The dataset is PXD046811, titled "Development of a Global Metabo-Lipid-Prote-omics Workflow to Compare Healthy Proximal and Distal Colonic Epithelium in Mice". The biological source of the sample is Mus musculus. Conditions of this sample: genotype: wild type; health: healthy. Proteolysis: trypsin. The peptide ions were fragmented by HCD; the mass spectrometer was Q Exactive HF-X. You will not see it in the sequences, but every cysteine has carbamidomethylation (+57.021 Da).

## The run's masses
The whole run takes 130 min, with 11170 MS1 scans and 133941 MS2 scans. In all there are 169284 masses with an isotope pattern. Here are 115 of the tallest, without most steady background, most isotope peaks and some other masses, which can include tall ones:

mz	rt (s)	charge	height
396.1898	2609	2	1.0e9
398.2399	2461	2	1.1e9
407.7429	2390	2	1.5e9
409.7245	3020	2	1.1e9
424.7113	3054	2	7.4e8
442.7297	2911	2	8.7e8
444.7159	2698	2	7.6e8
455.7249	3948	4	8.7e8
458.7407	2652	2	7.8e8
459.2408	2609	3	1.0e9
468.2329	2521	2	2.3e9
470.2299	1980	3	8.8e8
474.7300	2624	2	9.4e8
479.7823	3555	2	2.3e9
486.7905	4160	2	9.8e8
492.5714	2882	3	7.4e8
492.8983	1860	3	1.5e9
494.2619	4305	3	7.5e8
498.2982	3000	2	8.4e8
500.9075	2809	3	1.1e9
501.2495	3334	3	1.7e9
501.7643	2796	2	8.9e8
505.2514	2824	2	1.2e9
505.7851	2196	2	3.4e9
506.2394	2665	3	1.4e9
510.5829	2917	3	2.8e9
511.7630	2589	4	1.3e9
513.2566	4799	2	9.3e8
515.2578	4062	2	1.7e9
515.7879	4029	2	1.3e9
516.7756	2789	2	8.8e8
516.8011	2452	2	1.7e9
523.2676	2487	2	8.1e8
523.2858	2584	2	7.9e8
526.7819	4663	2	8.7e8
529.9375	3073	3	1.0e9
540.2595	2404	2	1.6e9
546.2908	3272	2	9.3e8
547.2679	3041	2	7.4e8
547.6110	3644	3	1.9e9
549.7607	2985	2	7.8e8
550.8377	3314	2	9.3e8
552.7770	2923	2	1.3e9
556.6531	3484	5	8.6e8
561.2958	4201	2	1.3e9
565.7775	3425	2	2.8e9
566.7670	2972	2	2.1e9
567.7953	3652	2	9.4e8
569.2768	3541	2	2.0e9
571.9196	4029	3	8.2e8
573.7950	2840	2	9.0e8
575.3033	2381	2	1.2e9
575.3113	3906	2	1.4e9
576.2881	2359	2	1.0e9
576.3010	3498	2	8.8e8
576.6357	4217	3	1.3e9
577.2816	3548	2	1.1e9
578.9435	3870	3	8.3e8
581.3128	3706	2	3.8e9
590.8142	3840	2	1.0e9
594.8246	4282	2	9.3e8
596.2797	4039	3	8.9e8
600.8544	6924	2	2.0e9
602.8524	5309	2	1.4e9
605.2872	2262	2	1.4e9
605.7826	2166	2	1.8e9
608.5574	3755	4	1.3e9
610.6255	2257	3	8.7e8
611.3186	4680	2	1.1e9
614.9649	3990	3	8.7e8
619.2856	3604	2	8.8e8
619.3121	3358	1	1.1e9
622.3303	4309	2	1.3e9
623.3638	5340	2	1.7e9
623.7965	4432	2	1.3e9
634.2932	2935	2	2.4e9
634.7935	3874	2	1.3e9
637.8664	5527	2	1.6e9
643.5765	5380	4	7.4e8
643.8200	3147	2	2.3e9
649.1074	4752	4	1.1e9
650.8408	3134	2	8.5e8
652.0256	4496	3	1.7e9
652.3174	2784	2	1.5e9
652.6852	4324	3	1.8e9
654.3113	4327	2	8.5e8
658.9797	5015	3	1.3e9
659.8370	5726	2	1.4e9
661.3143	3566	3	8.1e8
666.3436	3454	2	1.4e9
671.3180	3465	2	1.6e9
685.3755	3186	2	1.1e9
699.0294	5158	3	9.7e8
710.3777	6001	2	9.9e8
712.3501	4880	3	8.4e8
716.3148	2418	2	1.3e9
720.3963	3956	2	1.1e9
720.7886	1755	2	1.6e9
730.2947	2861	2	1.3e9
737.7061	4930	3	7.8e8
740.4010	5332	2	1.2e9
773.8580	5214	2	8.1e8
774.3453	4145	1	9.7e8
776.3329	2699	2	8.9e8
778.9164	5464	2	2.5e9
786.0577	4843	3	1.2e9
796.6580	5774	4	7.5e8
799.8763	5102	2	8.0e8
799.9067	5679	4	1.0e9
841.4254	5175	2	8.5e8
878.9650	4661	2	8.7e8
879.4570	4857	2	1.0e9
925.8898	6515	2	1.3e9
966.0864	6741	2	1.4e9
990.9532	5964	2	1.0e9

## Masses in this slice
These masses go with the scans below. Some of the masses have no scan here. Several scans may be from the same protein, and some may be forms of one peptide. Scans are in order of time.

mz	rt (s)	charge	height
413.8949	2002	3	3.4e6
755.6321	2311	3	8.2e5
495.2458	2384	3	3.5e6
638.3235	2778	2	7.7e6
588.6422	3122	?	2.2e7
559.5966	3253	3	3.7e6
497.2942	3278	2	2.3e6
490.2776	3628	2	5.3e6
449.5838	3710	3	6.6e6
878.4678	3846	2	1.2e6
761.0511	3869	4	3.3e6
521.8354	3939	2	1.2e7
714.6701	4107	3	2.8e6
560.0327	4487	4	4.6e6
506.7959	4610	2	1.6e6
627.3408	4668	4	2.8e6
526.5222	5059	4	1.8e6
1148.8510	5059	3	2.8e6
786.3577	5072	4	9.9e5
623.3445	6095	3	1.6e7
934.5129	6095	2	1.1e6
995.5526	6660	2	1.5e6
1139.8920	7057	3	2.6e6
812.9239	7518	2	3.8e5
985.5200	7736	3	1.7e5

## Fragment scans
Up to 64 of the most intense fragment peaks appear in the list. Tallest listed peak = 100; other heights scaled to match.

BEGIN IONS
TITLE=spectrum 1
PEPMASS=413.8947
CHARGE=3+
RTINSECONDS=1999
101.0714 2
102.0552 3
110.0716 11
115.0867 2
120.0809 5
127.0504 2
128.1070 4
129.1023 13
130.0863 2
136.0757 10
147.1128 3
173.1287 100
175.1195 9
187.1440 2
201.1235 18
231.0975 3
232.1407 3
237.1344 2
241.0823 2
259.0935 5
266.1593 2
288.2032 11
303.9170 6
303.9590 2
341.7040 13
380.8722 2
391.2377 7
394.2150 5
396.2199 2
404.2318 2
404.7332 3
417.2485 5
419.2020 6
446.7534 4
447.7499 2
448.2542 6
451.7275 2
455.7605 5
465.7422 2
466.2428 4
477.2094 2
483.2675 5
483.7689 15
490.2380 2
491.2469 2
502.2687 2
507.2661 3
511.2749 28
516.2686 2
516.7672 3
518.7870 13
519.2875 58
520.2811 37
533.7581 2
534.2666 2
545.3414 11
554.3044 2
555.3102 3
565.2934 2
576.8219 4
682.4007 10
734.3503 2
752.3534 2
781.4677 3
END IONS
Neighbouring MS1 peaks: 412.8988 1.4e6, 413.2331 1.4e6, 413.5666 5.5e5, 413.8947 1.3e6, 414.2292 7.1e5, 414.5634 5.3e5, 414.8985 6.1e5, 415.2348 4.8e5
Best hit: SIEEVHKEIR
Estimated probability: 99%
Fragment matches:
| m/z | ion |
|---|---|
| 102.0552 | immonium E |
| 110.0716 | immonium H |
| 173.1287 | a2 |
| 175.1195 | y1 |
| 201.1235 | b2 |
| 231.0975 | internal EE-28 |
| 237.1344 | internal VH |
| 241.0823 | internal EE-18 |
| 259.0935 | internal EE |
| 266.1593 | internal HK |
| 288.2032 | y2 |
| 341.7040 | y5^2 |
| 391.2377 | y6^2 |
| 417.2485 | y3 |
| 446.7534 | y7-18^2 |
| 455.7605 | y7^2 |
| 511.2749 | y8-18^2 |
| 520.2811 | y8^2 |
| 545.3414 | y4 |
| 576.8219 | y9^2 |
| 682.4007 | y5 |
| 781.4677 | y6 |

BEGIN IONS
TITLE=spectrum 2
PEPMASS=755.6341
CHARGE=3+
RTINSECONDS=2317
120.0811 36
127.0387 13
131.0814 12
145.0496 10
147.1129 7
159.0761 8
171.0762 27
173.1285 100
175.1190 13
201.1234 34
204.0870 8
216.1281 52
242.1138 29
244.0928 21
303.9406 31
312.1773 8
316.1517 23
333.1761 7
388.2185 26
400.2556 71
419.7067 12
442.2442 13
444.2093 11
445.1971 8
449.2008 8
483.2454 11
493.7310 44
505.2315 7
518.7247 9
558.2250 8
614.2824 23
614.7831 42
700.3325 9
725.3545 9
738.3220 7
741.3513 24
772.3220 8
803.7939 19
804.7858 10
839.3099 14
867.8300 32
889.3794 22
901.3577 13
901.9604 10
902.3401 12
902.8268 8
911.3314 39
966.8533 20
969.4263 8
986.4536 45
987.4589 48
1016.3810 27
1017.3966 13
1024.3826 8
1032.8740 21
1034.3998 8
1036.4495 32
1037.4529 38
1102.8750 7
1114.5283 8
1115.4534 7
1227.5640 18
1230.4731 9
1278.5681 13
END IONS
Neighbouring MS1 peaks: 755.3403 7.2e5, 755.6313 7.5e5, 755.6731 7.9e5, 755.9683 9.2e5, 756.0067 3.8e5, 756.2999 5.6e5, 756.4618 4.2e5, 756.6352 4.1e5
Best hit: SLDQSGASCEDVDECEGNHR
Estimated probability: 99%
Fragment matches:
| m/z | ion |
|---|---|
| 173.1285 | a2 |
| 175.1190 | y1 |
| 201.1234 | b2 |
| 312.1773 | y2 |
| 316.1517 | b3 |
| 444.2093 | b4 |
| 483.2454 | y4 |
| 558.2250 | y9^2 |
| 772.3220 | y6 |
| 803.7939 | y13^2 |
| 839.3099 | y14^2 |
| 867.8300 | y15^2 |
| 901.3577 | y7 |
| 902.3401 | y16-18^2 |
| 902.8268 | y16-17^2 |
| 911.3314 | y16^2 |
| 966.8533 | y17-17^2 |
| 1016.3810 | y8 |
| 1017.3966 | b10-18 |
| 1024.3826 | y18-17^2 |
| 1032.8740 | y18^2 |
| 1115.4534 | y9 |
| 1230.4731 | y10 |

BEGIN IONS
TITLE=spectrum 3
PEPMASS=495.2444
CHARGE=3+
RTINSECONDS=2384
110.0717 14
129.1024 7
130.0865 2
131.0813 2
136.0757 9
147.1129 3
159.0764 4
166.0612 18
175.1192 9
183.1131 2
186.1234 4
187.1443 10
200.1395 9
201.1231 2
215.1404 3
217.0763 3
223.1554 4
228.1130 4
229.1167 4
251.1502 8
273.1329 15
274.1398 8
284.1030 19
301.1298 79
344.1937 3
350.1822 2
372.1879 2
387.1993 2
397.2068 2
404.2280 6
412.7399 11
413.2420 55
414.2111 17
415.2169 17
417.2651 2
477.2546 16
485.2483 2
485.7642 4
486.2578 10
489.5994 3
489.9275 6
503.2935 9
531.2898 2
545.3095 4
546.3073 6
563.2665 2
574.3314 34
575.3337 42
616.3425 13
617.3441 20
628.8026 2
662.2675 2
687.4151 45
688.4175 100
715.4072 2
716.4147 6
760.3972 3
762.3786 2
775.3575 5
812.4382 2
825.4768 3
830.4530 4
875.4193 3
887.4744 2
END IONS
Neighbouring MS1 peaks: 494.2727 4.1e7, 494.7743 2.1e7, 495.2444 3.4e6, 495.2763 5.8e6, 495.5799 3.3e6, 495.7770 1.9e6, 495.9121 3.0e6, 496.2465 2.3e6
Best hit: NINNDTTYCIKK
Estimated probability: 90%
Fragment matches:
| m/z | ion |
|---|---|
| 129.1024 | y1-18 |
| 130.0865 | y1-17 |
| 136.0757 | immonium Y |
| 147.1129 | y1 |
| 200.1395 | a2 |
| 531.2898 | y4-17 |
| 563.2665 | y9-17^2 |
| 628.8026 | y10^2 |
| 812.4382 | y6 |
Likely co-fragmented peptide: YHLAVTQR (2+, m/z 494.27): y1 175.1192, b2 301.1298, y3 404.2280, b3 414.2111, b4 485.2483, y4 503.2935, y5 574.3314, y6 687.4151

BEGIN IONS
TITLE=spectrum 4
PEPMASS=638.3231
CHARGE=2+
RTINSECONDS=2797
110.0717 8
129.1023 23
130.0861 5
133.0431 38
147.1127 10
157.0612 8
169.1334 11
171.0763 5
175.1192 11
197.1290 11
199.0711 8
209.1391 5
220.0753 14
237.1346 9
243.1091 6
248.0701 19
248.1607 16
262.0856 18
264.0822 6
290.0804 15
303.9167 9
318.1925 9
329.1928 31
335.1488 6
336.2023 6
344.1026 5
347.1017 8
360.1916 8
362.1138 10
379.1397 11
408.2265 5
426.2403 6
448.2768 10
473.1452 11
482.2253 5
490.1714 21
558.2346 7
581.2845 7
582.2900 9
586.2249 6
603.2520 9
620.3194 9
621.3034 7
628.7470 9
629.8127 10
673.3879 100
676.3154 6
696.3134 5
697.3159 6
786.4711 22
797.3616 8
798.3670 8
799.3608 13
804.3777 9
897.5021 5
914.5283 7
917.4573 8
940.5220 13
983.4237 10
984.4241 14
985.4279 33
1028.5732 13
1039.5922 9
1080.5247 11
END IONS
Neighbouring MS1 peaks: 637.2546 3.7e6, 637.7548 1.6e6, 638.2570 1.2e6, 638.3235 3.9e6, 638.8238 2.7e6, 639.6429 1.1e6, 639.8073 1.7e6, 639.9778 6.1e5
Best hit: CSNQLPQSITK
Estimated probability: 99%
Fragment matches:
| m/z | ion |
|---|---|
| 129.1023 | y1-18 |
| 130.0861 | y1-17 |
| 133.0431 | a1 |
| 147.1127 | y1 |
| 220.0753 | a2 |
| 243.1091 | internal NQ |
| 248.0701 | b2 |
| 248.1607 | y2 |
| 344.1026 | b3-18 |
| 362.1138 | b3 |
| 448.2768 | y4 |
| 473.1452 | b4-17 |
| 490.1714 | b4 |
| 586.2249 | b5-17 |
| 603.2520 | b5 |
| 629.8127 | p-17^2 |
| 673.3879 | y6 |
| 786.4711 | y7 |
| 897.5021 | y8-17 |
| 914.5283 | y8 |
| 1028.5732 | y9 |
Likely co-fragmented peptide: CEGETDFVCR (2+, m/z 636.75): y1 175.1192, b2 290.0804, y2 335.1488, b3 347.1017, y4 581.2845, y5 696.3134, y6 797.3616, y8 983.4237

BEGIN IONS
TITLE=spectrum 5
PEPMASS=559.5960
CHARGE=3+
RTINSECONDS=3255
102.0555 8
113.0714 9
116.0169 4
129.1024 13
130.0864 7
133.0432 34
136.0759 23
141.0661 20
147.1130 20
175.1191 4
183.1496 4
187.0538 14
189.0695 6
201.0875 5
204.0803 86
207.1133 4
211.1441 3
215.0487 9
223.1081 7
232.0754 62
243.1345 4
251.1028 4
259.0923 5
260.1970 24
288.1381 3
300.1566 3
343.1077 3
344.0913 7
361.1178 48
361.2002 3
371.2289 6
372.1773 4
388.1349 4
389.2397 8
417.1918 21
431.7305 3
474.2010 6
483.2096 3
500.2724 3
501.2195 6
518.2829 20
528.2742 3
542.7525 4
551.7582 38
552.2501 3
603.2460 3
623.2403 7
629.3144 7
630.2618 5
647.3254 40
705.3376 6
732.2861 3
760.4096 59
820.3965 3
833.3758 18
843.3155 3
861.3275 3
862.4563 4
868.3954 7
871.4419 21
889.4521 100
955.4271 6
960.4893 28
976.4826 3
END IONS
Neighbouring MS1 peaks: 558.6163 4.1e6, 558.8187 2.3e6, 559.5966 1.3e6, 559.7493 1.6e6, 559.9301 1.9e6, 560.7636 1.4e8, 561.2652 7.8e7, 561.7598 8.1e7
Best hit: CPDNTLGVDCIERK
Estimated probability: 60%
Fragment matches:
| m/z | ion |
|---|---|
| 102.0555 | immonium E |
| 129.1024 | y1-18 |
| 130.0864 | y1-17 |
| 133.0432 | a1 |
| 147.1130 | y1 |
| 820.3965 | y6 |
| 976.4826 | y8 |

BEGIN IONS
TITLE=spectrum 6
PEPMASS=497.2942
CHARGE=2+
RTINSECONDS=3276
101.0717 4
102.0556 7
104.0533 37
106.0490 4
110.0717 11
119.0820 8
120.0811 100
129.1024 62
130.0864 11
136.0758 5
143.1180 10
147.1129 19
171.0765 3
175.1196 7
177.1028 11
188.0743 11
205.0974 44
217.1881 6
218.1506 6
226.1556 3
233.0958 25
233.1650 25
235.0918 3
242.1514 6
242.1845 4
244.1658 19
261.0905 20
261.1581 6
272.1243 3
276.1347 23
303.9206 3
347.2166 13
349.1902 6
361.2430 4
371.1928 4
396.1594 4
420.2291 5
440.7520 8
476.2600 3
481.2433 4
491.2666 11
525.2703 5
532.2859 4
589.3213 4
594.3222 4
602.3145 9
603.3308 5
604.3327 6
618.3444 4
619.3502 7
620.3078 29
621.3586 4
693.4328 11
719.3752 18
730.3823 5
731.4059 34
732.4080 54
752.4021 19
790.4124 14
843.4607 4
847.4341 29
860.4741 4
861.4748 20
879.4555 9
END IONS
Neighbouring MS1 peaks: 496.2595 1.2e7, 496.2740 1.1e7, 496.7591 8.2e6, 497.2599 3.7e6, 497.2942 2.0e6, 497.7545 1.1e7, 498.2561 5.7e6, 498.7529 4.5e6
Best hit: LKMTYLPK
Estimated probability: 98%
Fragment matches:
| m/z | ion |
|---|---|
| 104.0533 | immonium M |
| 129.1024 | y1-18 |
| 130.0864 | y1-17 |
| 136.0758 | immonium Y |
| 147.1129 | y1 |
| 226.1556 | y2-18 |
| 242.1845 | b2 |
| 244.1658 | y2 |
| 396.1594 | internal MTY |
| 440.7520 | y7^2 |
| 604.3327 | y5-17 |
| 620.3078 | b5-17 |
| 621.3586 | y5 |
| 732.4080 | b6-18 |
| 752.4021 | y6 |
Likely co-fragmented peptide: FGAVEAAMAK (2+, m/z 497.76): b2 205.0974, y2 218.1506, b3 276.1347, y3 349.1902, y4 420.2291, y5 491.2666, y7 719.3752, y8 790.4124, y9 847.4341

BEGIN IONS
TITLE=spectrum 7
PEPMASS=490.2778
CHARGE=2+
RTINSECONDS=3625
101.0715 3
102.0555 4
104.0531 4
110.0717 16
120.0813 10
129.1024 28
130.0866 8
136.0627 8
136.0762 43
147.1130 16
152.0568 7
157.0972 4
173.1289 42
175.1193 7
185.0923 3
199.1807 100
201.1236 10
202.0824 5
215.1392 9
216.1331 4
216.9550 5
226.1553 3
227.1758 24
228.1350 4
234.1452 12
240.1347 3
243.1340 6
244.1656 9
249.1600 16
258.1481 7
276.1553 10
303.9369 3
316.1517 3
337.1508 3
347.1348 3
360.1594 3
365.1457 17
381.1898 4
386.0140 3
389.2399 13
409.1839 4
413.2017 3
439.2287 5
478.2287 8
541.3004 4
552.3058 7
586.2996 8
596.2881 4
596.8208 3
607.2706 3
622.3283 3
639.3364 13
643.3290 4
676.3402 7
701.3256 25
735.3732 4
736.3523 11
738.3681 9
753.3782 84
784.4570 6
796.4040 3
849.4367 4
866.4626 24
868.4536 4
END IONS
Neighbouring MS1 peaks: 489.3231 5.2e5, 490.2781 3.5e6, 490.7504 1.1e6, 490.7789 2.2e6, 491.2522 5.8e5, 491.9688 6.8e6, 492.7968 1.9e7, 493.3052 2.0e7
Best hit: LLNSYLEK
Estimated probability: 99%
Fragment matches:
| m/z | ion |
|---|---|
| 102.0555 | immonium E |
| 129.1024 | y1-18 |
| 130.0866 | y1-17 |
| 136.0762 | immonium Y |
| 147.1130 | y1 |
| 199.1807 | a2 |
| 202.0824 | internal NS |
| 215.1392 | internal LE-28 |
| 227.1758 | b2 |
| 228.1350 | internal LN |
| 243.1340 | internal LE |
| 258.1481 | y2-18 |
| 276.1553 | y2 |
| 347.1348 | internal NSY-18 |
| 365.1457 | internal NSY |
| 389.2399 | y3 |
| 478.2287 | internal LNSY |
| 552.3058 | y4 |
| 639.3364 | y5 |
| 735.3732 | y6-18 |
| 736.3523 | y6-17 |
| 753.3782 | y6 |
| 849.4367 | y7-17 |
| 866.4626 | y7 |

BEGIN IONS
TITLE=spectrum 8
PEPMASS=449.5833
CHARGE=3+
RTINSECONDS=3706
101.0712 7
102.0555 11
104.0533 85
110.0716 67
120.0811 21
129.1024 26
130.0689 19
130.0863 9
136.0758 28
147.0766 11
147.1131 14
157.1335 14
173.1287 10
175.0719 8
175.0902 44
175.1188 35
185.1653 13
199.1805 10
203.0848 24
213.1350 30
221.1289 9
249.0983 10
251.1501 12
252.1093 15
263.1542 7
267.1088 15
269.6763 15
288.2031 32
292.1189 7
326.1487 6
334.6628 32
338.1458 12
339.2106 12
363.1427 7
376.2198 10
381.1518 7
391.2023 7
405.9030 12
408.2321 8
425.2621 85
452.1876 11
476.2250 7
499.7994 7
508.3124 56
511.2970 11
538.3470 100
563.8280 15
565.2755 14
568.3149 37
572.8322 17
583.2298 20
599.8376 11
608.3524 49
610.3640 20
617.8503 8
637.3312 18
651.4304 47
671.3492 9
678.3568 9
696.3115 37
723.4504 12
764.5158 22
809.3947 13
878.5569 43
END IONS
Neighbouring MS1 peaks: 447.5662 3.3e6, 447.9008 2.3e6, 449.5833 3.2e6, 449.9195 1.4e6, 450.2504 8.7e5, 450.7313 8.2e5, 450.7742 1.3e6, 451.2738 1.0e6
Best hit: MAEHNLLLHLR
Estimated probability: 99%
Fragment matches:
| m/z | ion |
|---|---|
| 102.0555 | immonium E |
| 104.0533 | immonium M |
| 110.0716 | immonium H |
| 175.0902 | a2 |
| 175.1188 | y1 |
| 203.0848 | b2 |
| 213.1350 | y3^2 |
| 249.0983 | internal EH-18 |
| 251.1501 | internal LH |
| 252.1093 | internal HN |
| 267.1088 | internal EH |
| 269.6763 | y4^2 |
| 288.2031 | y2 |
| 292.1189 | b5^2 |
| 338.1458 | internal AEH |
| 339.2106 | y8^3 |
| 363.1427 | internal EHN-18 |
| 381.1518 | internal EHN |
| 405.9030 | y10^3 |
| 408.2321 | y3-17 |
| 425.2621 | y3 |
| 452.1876 | internal AEHN |
| 499.7994 | y8-17^2 |
| 508.3124 | y8^2 |
| 538.3470 | y4 |
| 563.8280 | y9-18^2 |
| 572.8322 | y9^2 |
| 583.2298 | b5 |
| 599.8376 | y10-17^2 |
| 608.3524 | y10^2 |
| 651.4304 | y5 |
| 696.3115 | b6 |
| 764.5158 | y6 |
| 809.3947 | b7 |
| 878.5569 | y7 |

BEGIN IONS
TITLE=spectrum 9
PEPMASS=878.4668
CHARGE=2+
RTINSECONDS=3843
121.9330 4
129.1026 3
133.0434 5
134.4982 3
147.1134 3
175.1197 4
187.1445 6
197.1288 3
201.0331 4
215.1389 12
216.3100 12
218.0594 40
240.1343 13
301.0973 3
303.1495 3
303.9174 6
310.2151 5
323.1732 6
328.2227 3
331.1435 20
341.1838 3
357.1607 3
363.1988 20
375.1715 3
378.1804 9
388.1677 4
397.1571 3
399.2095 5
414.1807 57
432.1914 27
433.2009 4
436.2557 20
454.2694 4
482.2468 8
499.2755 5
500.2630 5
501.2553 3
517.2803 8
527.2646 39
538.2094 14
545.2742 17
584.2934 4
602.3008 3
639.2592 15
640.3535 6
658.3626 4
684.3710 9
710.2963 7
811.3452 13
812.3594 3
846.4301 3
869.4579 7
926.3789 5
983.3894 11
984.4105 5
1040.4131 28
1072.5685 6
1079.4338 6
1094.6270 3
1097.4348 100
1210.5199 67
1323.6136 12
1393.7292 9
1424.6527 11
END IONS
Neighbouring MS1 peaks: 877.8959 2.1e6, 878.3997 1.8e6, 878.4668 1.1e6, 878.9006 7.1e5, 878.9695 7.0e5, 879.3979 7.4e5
Best hit: IGRIEDVTPIPSDSTR
Estimated probability: 90%
Fragment matches:
| m/z | ion |
|---|---|
| 175.1197 | y1 |
| 363.1988 | y3 |
| 684.3710 | b6 |
| 869.4579 | p-18^2 |
| 1072.5685 | y10 |
| 1094.6270 | b10 |
| 1393.7292 | b13 |
Likely co-fragmented peptide: GCITIIGGGDTATCCAK (2+, m/z 877.90): y1 147.1134, b2 218.0594, b3 331.1435, y3 378.1804, b4 432.1914, b5 545.2742, y5 639.2592, b6 658.3626, y6 710.2963, y7 811.3452, y8 926.3789, y10 1040.4131, y11 1097.4348, y12 1210.5199, y13 1323.6136, y14 1424.6527

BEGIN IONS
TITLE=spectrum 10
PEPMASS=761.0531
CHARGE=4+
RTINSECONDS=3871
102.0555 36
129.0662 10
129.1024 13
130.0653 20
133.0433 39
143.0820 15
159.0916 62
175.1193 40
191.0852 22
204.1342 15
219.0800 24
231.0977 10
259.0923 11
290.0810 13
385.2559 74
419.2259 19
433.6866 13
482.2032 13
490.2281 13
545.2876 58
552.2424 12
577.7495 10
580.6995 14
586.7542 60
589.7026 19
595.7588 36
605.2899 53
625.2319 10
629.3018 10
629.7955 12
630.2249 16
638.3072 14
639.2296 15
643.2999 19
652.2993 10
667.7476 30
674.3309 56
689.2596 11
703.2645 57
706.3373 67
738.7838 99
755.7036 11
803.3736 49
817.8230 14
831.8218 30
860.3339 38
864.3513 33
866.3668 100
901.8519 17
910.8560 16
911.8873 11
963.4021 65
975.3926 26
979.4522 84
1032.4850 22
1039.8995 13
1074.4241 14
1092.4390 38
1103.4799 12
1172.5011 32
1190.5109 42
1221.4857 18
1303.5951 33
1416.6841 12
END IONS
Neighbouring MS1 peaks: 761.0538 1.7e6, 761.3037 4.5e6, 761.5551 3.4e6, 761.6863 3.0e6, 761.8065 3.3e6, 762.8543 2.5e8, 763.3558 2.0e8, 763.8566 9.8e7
Best hit: HRMDACCCSVGAAWGTEECEECPLR
Estimated probability: 99%
Fragment matches:
| m/z | ion |
|---|---|
| 102.0555 | immonium E |
| 129.0662 | internal GA |
| 133.0433 | immonium C(cam) |
| 143.0820 | internal AA |
| 159.0916 | immonium W |
| 175.1193 | y1 |
| 231.0977 | internal TE |
| 259.0923 | internal EE |
| 290.0810 | internal EC |
| 385.2559 | y3 |
| 482.2032 | y7^2 |
| 545.2876 | y4 |
| 580.6995 | b9-18^2 |
| 589.7026 | b9^2 |
| 630.2249 | b10-18^2 |
| 639.2296 | b10^2 |
| 667.7476 | b11^2 |
| 674.3309 | y5 |
| 703.2645 | b12^2 |
| 738.7838 | b13^2 |
| 803.3736 | y6 |
| 831.8218 | b14^2 |
| 860.3339 | b15^2 |
| 901.8519 | b16-18^2 |
| 910.8560 | b16^2 |
| 963.4021 | y7 |
| 1039.8995 | b18^2 |
| 1074.4241 | y8-18 |
| 1092.4390 | y8 |
| 1221.4857 | y9 |

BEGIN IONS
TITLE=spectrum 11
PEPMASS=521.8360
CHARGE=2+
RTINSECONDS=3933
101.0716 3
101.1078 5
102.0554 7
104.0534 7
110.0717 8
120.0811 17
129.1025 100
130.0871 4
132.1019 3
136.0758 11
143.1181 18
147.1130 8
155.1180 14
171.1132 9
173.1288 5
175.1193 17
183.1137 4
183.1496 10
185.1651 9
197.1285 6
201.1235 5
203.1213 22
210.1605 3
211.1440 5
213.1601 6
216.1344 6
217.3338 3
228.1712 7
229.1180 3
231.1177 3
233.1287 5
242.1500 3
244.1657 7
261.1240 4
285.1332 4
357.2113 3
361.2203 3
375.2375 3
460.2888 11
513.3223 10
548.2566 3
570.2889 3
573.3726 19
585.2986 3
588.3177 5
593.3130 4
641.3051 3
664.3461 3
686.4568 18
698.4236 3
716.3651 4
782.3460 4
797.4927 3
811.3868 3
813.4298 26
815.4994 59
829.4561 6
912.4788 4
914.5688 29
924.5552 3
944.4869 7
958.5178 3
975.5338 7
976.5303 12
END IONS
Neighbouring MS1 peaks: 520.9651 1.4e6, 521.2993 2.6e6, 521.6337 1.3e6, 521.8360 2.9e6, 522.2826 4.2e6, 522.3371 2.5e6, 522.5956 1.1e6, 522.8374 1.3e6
Best hit: KVEILTALR
Estimated probability: 99%
Fragment matches:
| m/z | ion |
|---|---|
| 101.1078 | a1 |
| 102.0554 | immonium E |
| 175.1193 | y1 |
| 210.1605 | b2-18 |
| 211.1440 | b2-17 |
| 228.1712 | b2 |
| 357.2113 | b3 |
| 460.2888 | y4 |
| 513.3223 | p-17^2 |
| 573.3726 | y5 |
| 686.4568 | y6 |
| 797.4927 | y7-18 |
| 815.4994 | y7 |
| 914.5688 | y8 |

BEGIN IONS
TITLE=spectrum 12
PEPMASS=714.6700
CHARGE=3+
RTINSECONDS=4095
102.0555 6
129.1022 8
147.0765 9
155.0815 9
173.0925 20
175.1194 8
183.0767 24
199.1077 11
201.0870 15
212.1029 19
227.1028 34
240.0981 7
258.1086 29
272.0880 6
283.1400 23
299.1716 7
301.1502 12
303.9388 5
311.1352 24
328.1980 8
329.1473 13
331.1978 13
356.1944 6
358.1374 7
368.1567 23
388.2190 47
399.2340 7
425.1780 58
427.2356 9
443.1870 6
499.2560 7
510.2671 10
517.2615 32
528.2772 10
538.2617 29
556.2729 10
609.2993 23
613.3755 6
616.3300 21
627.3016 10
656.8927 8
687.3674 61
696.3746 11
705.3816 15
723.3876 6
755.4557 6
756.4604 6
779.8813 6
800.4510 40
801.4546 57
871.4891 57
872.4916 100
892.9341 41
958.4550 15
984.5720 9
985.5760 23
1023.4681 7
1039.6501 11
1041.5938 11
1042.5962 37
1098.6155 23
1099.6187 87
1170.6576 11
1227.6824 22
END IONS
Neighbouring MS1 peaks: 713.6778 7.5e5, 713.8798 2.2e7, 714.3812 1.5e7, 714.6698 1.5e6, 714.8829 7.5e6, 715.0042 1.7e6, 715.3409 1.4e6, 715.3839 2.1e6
Best hit: PEMPEAMEQEEVNIPSRR
Estimated probability: 60%
Fragment matches:
| m/z | ion |
|---|---|
| 102.0555 | immonium E |
| 175.1194 | y1 |
| 199.1077 | a2 |
| 227.1028 | b2 |
| 779.8813 | y13^2 |
| 892.9341 | y15^2 |
| 958.4550 | y16^2 |
Likely co-fragmented peptide: EAGAGGLAIAVEGPSK (2+, m/z 713.88): b2 201.0870, b3 258.1086, b4 329.1473, y3 331.1978, y4 388.2190, b6 443.1870, y5 517.2615, b7 556.2729, y6 616.3300, y7 687.3674, y8 800.4510, y9 871.4891, y10 984.5720, y11 1041.5938, y12 1098.6155

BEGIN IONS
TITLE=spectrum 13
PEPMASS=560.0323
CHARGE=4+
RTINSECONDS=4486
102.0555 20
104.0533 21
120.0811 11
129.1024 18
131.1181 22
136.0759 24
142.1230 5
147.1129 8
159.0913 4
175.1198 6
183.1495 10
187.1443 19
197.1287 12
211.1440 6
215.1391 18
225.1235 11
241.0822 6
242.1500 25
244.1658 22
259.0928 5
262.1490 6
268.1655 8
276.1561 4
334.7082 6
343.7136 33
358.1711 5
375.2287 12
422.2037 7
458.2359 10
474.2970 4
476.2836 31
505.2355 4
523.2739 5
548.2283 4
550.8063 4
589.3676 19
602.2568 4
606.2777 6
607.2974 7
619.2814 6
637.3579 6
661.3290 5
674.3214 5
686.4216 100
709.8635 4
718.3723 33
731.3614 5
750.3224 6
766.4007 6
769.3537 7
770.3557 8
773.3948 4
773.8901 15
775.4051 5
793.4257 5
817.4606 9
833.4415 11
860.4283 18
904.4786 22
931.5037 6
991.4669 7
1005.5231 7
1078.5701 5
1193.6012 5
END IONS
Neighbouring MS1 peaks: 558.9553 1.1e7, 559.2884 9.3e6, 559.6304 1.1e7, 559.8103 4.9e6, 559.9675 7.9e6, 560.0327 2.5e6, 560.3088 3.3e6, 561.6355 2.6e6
Best hit: KKVEEVLEEEEEEYVVEK
Estimated probability: 90%
Fragment matches:
| m/z | ion |
|---|---|
| 102.0555 | immonium E |
| 129.1024 | b2^2 |
| 136.0759 | immonium Y |
| 147.1129 | y1 |
| 276.1561 | y2 |
| 375.2287 | y3 |
| 474.2970 | y4 |
| 637.3579 | y5 |
| 766.4007 | y6 |

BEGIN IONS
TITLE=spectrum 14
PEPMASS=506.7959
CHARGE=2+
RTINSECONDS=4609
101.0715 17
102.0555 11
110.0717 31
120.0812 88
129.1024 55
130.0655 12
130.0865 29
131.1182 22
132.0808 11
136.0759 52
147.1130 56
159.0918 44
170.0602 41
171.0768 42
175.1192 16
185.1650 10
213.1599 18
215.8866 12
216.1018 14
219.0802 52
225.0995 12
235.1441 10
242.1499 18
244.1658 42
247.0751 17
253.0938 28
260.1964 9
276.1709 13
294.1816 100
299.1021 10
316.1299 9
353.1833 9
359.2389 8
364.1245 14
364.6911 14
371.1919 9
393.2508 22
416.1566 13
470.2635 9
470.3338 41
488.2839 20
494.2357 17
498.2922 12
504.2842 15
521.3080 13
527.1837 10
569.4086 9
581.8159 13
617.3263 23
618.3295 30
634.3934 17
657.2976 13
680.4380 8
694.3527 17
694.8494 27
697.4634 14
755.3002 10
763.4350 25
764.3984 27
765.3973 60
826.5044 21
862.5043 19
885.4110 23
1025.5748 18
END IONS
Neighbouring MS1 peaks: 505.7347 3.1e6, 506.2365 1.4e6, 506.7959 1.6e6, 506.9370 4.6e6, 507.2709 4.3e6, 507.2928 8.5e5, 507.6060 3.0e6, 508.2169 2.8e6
Best hit: WEQVPLIK
Estimated probability: 99%
Fragment matches:
| m/z | ion |
|---|---|
| 101.0715 | immonium Q |
| 102.0555 | immonium E |
| 129.1024 | y1-18 |
| 130.0865 | y1-17 |
| 147.1130 | y1 |
| 159.0918 | immonium W |
| 260.1964 | y2 |
| 316.1299 | b2 |
| 470.3338 | y4 |
| 569.4086 | y5 |
| 680.4380 | y6-17 |
| 697.4634 | y6 |
| 826.5044 | y7 |
Likely co-fragmented peptide: LQDHYVELQVFK (3+, m/z 506.94): b2 242.1499, y2 294.1816, y3 393.2508, b4 494.2357, y4 521.3080, y5 634.3934, b5 657.2976, y6 763.4350, y7 862.5043, b7 885.4110, y8 1025.5748

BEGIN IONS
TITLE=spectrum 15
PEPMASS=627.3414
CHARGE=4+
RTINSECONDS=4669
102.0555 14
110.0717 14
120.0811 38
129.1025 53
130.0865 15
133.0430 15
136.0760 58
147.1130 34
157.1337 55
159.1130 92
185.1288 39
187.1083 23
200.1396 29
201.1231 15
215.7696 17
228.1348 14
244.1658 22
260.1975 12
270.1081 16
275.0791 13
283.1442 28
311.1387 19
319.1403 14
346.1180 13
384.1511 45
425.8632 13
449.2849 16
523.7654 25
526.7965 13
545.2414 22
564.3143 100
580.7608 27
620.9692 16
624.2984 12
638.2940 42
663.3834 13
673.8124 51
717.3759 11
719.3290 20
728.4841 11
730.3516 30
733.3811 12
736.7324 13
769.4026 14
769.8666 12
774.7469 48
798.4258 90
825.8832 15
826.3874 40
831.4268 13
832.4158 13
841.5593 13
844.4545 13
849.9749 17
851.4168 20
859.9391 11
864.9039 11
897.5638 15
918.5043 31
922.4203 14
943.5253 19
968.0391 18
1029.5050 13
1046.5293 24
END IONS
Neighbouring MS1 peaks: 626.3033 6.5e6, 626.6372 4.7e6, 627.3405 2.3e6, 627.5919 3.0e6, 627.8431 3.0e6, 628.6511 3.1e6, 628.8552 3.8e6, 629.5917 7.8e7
Best hit: IANCIVHSTDKGPNSALVQQLIK
Estimated probability: 90%
Fragment matches:
| m/z | ion |
|---|---|
| 110.0717 | immonium H |
| 129.1025 | y1-18 |
| 130.0865 | y1-17 |
| 133.0430 | immonium C(cam) |
| 147.1130 | y1 |
| 157.1337 | a2 |
| 185.1288 | b2 |
| 260.1975 | y2 |
| 346.1180 | internal ANC |
| 736.7324 | y20^3 |
| 774.7469 | y21^3 |
| 798.4258 | y22^3 |
| 841.5593 | y7 |
| 849.9749 | y16^2 |
| 918.5043 | y17^2 |
| 968.0391 | y18^2 |

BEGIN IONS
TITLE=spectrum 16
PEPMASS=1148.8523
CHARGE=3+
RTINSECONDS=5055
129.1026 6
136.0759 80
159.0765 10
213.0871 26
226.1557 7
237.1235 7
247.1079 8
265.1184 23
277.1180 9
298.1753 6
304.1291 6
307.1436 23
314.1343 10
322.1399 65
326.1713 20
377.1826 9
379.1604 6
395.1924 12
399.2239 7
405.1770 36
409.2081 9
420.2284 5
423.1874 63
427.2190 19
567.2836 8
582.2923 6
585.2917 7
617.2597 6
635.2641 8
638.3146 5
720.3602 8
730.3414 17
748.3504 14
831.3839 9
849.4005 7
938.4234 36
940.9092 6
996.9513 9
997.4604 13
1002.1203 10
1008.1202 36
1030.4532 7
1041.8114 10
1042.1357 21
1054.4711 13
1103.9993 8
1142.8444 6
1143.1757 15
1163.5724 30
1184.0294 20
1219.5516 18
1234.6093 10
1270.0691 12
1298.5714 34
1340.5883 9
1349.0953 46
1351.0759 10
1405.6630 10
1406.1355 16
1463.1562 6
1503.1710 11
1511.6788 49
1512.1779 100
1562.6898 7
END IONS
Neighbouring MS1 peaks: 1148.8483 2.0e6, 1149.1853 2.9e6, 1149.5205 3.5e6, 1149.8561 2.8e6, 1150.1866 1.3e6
Best hit: TGYTPDITGTACVDLNECNQAPKPCNFICK
Estimated probability: 99%
Fragment matches:
| m/z | ion |
|---|---|
| 129.1026 | y1-18 |
| 136.0759 | immonium Y |
| 159.0765 | b2 |
| 213.0871 | internal PD |
| 226.1557 | internal PK |
| 237.1235 | internal YT-28 |
| 247.1079 | internal YT-18 |
| 265.1184 | internal YT |
| 304.1291 | b3-18 |
| 307.1436 | y2 |
| 314.1343 | internal TPD |
| 322.1399 | b3 |
| 326.1713 | internal PDI |
| 395.1924 | a4 |
| 405.1770 | b4-18 |
| 420.2284 | y3 |
| 423.1874 | b4 |
| 427.2190 | internal TPDI |
| 582.2923 | y9^2 |
| 585.2917 | internal PDITGT |
| 617.2597 | b6-18 |
| 635.2641 | b6 |
| 720.3602 | a7 |
| 730.3414 | b7-18 |
| 748.3504 | b7 |
| 831.3839 | b8-18 |
| 849.4005 | b8 |
| 938.4234 | y7 |
| 996.9513 | y16^2 |
| 997.4604 | y16^2 iso1 |
| 1041.8114 | y27^3 |
| 1054.4711 | y17^2 |
| 1103.9993 | y18^2 |
| 1142.8444 | p-18^3 |
| 1143.1757 | p-17^3 |
| 1163.5724 | y9 |
| 1184.0294 | y19^2 |
| 1219.5516 | y20^2 |
| 1234.6093 | y10 |
| 1270.0691 | y21^2 |
| 1298.5714 | y22^2 |
| 1340.5883 | y23-17^2 |
| 1349.0953 | y23^2 |
| 1463.1562 | y25^2 |
| 1503.1710 | y26-17^2 |
| 1511.6788 | y26^2 |
| 1512.1779 | y26^2 iso1 |

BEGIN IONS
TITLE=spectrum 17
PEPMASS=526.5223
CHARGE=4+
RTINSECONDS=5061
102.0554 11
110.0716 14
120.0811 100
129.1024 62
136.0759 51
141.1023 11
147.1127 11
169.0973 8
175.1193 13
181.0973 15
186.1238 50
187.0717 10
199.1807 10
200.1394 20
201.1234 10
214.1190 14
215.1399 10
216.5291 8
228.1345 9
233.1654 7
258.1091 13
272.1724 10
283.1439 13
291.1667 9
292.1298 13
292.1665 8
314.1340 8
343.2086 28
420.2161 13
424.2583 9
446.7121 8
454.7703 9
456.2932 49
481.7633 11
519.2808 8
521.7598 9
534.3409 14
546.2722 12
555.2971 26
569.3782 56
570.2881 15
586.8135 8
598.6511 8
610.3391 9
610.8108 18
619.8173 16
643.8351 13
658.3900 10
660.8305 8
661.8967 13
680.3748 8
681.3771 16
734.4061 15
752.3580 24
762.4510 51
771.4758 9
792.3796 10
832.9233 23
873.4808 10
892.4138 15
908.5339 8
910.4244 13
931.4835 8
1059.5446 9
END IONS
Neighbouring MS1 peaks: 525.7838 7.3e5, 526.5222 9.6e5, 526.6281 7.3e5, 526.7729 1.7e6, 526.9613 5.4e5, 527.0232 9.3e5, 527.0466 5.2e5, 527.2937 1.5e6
Best hit: no reliable match

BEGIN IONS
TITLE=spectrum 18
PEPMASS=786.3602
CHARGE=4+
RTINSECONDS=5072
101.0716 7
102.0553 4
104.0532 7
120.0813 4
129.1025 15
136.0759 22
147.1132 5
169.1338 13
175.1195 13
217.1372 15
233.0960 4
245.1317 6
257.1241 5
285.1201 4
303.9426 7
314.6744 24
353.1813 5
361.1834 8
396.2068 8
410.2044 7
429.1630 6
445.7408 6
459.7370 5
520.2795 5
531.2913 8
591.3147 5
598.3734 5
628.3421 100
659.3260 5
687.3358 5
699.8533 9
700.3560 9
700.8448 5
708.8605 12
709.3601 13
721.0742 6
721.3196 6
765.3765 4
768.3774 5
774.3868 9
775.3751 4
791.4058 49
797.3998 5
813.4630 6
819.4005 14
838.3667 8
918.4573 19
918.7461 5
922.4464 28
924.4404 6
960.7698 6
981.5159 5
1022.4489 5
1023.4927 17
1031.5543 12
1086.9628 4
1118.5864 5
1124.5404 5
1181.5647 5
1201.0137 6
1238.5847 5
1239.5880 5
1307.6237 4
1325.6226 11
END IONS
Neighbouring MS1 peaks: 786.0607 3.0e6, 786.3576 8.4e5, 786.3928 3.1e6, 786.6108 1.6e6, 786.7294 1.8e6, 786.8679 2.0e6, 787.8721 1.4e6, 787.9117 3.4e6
Best hit: LMQQLQDLEECREELDADEYEETKK
Estimated probability: 90%
Fragment matches:
| m/z | ion |
|---|---|
| 101.0716 | immonium Q |
| 102.0553 | immonium E |
| 104.0532 | immonium M |
| 129.1025 | y1-18 |
| 136.0759 | immonium Y |
| 147.1132 | y1 |
| 217.1372 | a2 |
| 245.1317 | b2 |
| 797.3998 | y6 |
| 1022.4489 | y16^2 |
| 1086.9628 | y17^2 |
| 1201.0137 | y19^2 |
Likely co-fragmented peptide: KDLYANNVLSGGTTMYPGIADR (3+, m/z 786.06): y1 175.1195, y3 361.1834, b4 520.2795, y5 531.2913, b5 591.3147, y6 628.3421, y7 791.4058, b7 819.4005, y8 922.4464, y9 1023.4927, b9 1031.5543, b10 1118.5864, y10 1124.5404, y11 1181.5647, y12 1238.5847

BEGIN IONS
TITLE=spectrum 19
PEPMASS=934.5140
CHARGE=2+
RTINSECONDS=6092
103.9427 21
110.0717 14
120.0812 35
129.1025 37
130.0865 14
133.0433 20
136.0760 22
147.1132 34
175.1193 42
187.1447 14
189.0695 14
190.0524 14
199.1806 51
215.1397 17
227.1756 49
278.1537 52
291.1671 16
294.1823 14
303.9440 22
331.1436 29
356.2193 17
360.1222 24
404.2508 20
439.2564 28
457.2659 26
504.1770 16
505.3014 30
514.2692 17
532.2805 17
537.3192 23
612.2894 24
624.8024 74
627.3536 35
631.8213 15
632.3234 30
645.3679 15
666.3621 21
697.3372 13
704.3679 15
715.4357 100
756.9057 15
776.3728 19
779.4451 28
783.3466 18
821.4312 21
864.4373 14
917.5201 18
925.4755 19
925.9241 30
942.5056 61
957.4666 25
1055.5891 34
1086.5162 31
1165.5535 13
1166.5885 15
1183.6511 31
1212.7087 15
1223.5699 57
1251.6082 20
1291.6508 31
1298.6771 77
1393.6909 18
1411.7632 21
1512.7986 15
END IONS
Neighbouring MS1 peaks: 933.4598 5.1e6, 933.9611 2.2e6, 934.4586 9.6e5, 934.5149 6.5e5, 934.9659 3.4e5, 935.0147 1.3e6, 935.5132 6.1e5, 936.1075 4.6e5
Best hit: LLETIDQLYLEYAKR
Estimated probability: 99%
Fragment matches:
| m/z | ion |
|---|---|
| 136.0760 | immonium Y |
| 175.1193 | y1 |
| 199.1806 | a2 |
| 227.1756 | b2 |
| 356.2193 | b3 |
| 439.2564 | b4-18 |
| 457.2659 | b4 |
| 537.3192 | y4 |
| 666.3621 | y5 |
| 756.9057 | y12^2 |
| 779.4451 | y6 |
| 821.4312 | y13^2 |
| 925.4755 | y7-17 |
| 942.5056 | y7 |
| 1055.5891 | y8 |
| 1183.6511 | y9 |
| 1298.6771 | y10 |
| 1411.7632 | y11 |
| 1512.7986 | y12 |

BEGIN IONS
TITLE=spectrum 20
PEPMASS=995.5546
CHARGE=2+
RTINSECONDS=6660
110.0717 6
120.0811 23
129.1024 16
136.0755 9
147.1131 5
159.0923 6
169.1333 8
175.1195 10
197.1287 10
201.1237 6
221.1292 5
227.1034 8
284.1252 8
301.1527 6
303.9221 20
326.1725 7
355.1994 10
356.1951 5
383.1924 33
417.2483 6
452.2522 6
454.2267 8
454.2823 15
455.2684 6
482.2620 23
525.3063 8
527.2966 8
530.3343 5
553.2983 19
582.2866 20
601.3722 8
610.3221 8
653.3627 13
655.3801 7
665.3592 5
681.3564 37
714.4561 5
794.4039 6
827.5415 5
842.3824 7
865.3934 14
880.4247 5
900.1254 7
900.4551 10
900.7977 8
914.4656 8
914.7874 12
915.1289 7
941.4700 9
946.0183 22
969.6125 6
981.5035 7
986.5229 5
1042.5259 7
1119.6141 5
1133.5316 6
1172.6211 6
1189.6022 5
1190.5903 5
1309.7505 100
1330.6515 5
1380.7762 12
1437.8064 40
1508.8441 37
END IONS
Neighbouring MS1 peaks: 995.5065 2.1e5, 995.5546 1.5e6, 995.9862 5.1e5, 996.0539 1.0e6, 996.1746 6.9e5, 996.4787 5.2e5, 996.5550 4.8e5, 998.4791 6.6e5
Best hit: VPEGVAGAPNEAALLALIER
Estimated probability: 99%
Fragment matches:
| m/z | ion |
|---|---|
| 169.1333 | a2 |
| 175.1195 | y1 |
| 197.1287 | b2 |
| 227.1034 | internal PE |
| 284.1252 | internal PEG |
| 326.1725 | b3 |
| 355.1994 | a4 |
| 383.1924 | b4 |
| 417.2483 | y3 |
| 482.2620 | b5 |
| 525.3063 | a6 |
| 530.3343 | y4 |
| 553.2983 | b6 |
| 601.3722 | y5 |
| 610.3221 | b7 |
| 653.3627 | a8 |
| 655.3801 | y12^2 |
| 681.3564 | b8 |
| 714.4561 | y6 |
| 827.5415 | y7 |
| 946.0183 | y19^2 |
| 969.6125 | y9 |
| 1309.7505 | y12 |
| 1380.7762 | y13 |
| 1437.8064 | y14 |
| 1508.8441 | y15 |
Likely co-fragmented peptide: KKPDLADGSNPDGDLLQEHWLVNDMFTFENVGFTK (4+, m/z 995.23): y1 147.1131, y4 452.2522, y6 665.3592, y7 794.4039, y8 941.4700, y9 1042.5259

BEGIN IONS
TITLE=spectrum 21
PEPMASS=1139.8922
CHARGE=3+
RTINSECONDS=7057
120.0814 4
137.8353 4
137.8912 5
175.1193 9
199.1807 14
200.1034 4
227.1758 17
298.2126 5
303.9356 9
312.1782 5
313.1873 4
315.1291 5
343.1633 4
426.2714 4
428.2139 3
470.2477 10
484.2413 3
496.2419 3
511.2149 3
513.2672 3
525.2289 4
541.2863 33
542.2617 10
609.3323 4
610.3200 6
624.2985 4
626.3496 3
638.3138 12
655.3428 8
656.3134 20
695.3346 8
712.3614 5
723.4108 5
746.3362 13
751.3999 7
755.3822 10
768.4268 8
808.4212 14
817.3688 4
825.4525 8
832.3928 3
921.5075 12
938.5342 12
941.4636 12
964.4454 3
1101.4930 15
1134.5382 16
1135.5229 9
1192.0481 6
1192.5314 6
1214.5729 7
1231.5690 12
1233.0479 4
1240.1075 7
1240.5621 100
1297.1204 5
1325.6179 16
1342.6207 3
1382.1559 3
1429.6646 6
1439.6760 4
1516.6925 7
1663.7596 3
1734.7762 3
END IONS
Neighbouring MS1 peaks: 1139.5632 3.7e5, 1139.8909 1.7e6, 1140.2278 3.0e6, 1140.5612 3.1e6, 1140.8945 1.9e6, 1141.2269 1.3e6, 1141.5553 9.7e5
Best hit: ILAQDNLGLPN[+0.9840]GLTFDAFSSQLCWVDAGTHR
Estimated probability: 95%
Fragment matches:
| m/z | ion |
|---|---|
| 120.0814 | immonium F |
| 175.1193 | y1 |
| 199.1807 | a2 |
| 200.1034 | internal AQ |
| 227.1758 | b2 |
| 298.2126 | b3 |
| 312.1782 | y2 |
| 313.1873 | internal LAQ |
| 315.1291 | internal AQD |
| 343.1633 | internal DNL |
| 426.2714 | b4 |
| 428.2139 | internal LAQD |
| 470.2477 | y4 |
| 484.2413 | internal PN[+0.9840]GLT |
| 541.2863 | y5 |
| 638.3138 | b6-17 |
| 655.3428 | b6 |
| 656.3134 | y6 |
| 751.3999 | b7-17 |
| 755.3822 | y7 |
| 768.4268 | b7 |
| 808.4212 | b8-17 |
| 825.4525 | b8 |
| 832.3928 | y14^2 |
| 921.5075 | b9-17 |
| 938.5342 | b9 |
| 941.4636 | y8 |
| 1101.4930 | y9 |
| 1134.5382 | y20^2 |
| 1192.0481 | y21^2 |
| 1214.5729 | y10 |
| 1231.5690 | y22-18^2 |
| 1240.5621 | y22^2 |
| 1297.1204 | y23^2 |
| 1325.6179 | y24^2 |
| 1342.6207 | y11 |
| 1382.1559 | y25^2 |
| 1429.6646 | y12 |
| 1516.6925 | y13 |
| 1663.7596 | y14 |

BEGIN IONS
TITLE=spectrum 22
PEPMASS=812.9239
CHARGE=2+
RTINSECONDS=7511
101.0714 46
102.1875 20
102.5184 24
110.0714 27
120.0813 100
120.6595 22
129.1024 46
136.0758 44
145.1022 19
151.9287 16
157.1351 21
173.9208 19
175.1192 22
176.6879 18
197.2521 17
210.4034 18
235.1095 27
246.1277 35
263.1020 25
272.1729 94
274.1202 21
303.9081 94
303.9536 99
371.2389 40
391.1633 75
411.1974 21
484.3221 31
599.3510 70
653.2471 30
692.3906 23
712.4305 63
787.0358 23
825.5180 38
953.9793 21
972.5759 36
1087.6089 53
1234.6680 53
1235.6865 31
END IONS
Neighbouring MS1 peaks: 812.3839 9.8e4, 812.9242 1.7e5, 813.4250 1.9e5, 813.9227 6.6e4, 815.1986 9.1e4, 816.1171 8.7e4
Best hit: FDQFDFLIDIVPR
Estimated probability: 99%
Fragment matches:
| m/z | ion |
|---|---|
| 101.0714 | immonium Q |
| 120.0813 | immonium F |
| 175.1192 | y1 |
| 235.1095 | a2 |
| 263.1020 | b2 |
| 272.1729 | y2 |
| 371.2389 | y3 |
| 391.1633 | b3 |
| 484.3221 | y4 |
| 599.3510 | y5 |
| 653.2471 | b5 |
| 712.4305 | y6 |
| 825.5180 | y7 |
| 972.5759 | y8 |
| 1087.6089 | y9 |
| 1234.6680 | y10 |

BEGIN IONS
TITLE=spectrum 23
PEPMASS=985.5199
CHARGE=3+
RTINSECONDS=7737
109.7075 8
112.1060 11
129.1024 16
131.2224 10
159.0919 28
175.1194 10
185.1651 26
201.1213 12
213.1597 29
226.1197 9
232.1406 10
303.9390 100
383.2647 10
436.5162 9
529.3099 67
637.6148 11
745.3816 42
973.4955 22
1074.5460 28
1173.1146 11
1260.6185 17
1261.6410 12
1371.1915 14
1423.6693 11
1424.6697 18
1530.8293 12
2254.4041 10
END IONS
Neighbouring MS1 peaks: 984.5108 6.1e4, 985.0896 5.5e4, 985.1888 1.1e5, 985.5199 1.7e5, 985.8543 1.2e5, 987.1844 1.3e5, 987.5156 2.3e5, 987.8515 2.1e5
Best hit: VIIGLAFDCVDKVVYWTDISEPSIGR isolated at M+2
Estimated probability: 90%
Fragment matches:
| m/z | ion |
|---|---|
| 159.0919 | immonium W |
| 175.1194 | y1 |
| 185.1651 | a2 |
| 201.1213 | internal IS |
| 213.1597 | b2 |
| 232.1406 | y2 |
| 383.2647 | b4 |
| 529.3099 | y5 |
| 745.3816 | y7 |
| 973.4955 | y9 |
| 1074.5460 | y10 |
| 1260.6185 | y11 |
| 1423.6693 | y12 |
| 1424.6697 | y12 iso1 |

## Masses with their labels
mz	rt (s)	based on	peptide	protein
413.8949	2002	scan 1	SIEEVHKEIR	Dtymk
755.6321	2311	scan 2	SLDQSGASCEDVDECEGNHR	Fbn1
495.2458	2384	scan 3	NINNDTTYCIKK	Lactb2
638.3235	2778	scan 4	CSNQLPQSITK	Fbn1
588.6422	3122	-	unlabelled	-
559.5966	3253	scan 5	CPDNTLGVDCIERK (uncertain)	Nid1, if the peptide is right
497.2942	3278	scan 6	LKMTYLPK	Nedd4
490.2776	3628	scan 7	LLNSYLEK	Dtymk
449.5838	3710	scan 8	MAEHNLLLHLR	Lactb2
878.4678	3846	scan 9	IGRIEDVTPIPSDSTR	Rps14
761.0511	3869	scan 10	HRMDACCCSVGAAWGTEECEECPLR	Fbn1
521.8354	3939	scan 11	KVEILTALR	Lzic
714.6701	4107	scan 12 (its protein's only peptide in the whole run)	PEMPEAMEQEEVNIPSRR (uncertain)	Mat2b, if the peptide is right (rests on one peptide)
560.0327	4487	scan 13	KKVEEVLEEEEEEYVVEK	Cbx1
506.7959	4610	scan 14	WEQVPLIK	Dtymk
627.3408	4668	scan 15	IANCIVHSTDKGPNSALVQQLIK	Ppp6r3
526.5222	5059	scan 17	unlabelled	-
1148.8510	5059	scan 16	TGYTPDITGTACVDLNECNQAPKPCNFICK	Fbn1
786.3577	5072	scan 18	LMQQLQDLEECREELDADEYEETKK	Lzic
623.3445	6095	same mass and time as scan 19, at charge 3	LLETIDQLYLEYAKR	Actn1
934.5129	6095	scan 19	LLETIDQLYLEYAKR	Actn1
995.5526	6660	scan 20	VPEGVAGAPNEAALLALIER	Rbm47
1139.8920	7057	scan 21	ILAQDNLGLPN[+0.9840]GLTFDAFSSQLCWVDAGTHR	Nid1
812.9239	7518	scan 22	FDQFDFLIDIVPR	Nfyc
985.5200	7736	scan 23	VIIGLAFDCVDKVVYWTDISEPSIGR isolated at M+2	Nid1

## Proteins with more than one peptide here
- Scans 1, 7 and 14: 3 peptides of Thymidylate kinase (Dtymk, P97930). These scans cover residues 52-59, 77-84 and 183-192 of its 212 residues.
- Scans 2, 4, 10 and 16: 4 peptides of Fibrillin-1 (Fbn1, Q61554). These scans cover residues 345-355, 977-1001, 2433-2462 and 2559-2578 of its 2873 residues.
- Scans 3 and 8: 2 peptides of Endoribonuclease LACTB2 (Lactb2, Q99KR3). These scans cover residues 92-103 and 256-266 of its 288 residues.
- Scans 11 and 18: 2 peptides of Protein LZIC (Lzic, Q8K3C3). These scans cover residues 23-47 and 131-139 of its 190 residues.
- Scans 21 and 23: 2 peptides of Nidogen-1 (Nid1, P10493). These scans cover residues 977-1002 and 1100-1130 of its 1245 residues. Scan 5 may belong here too.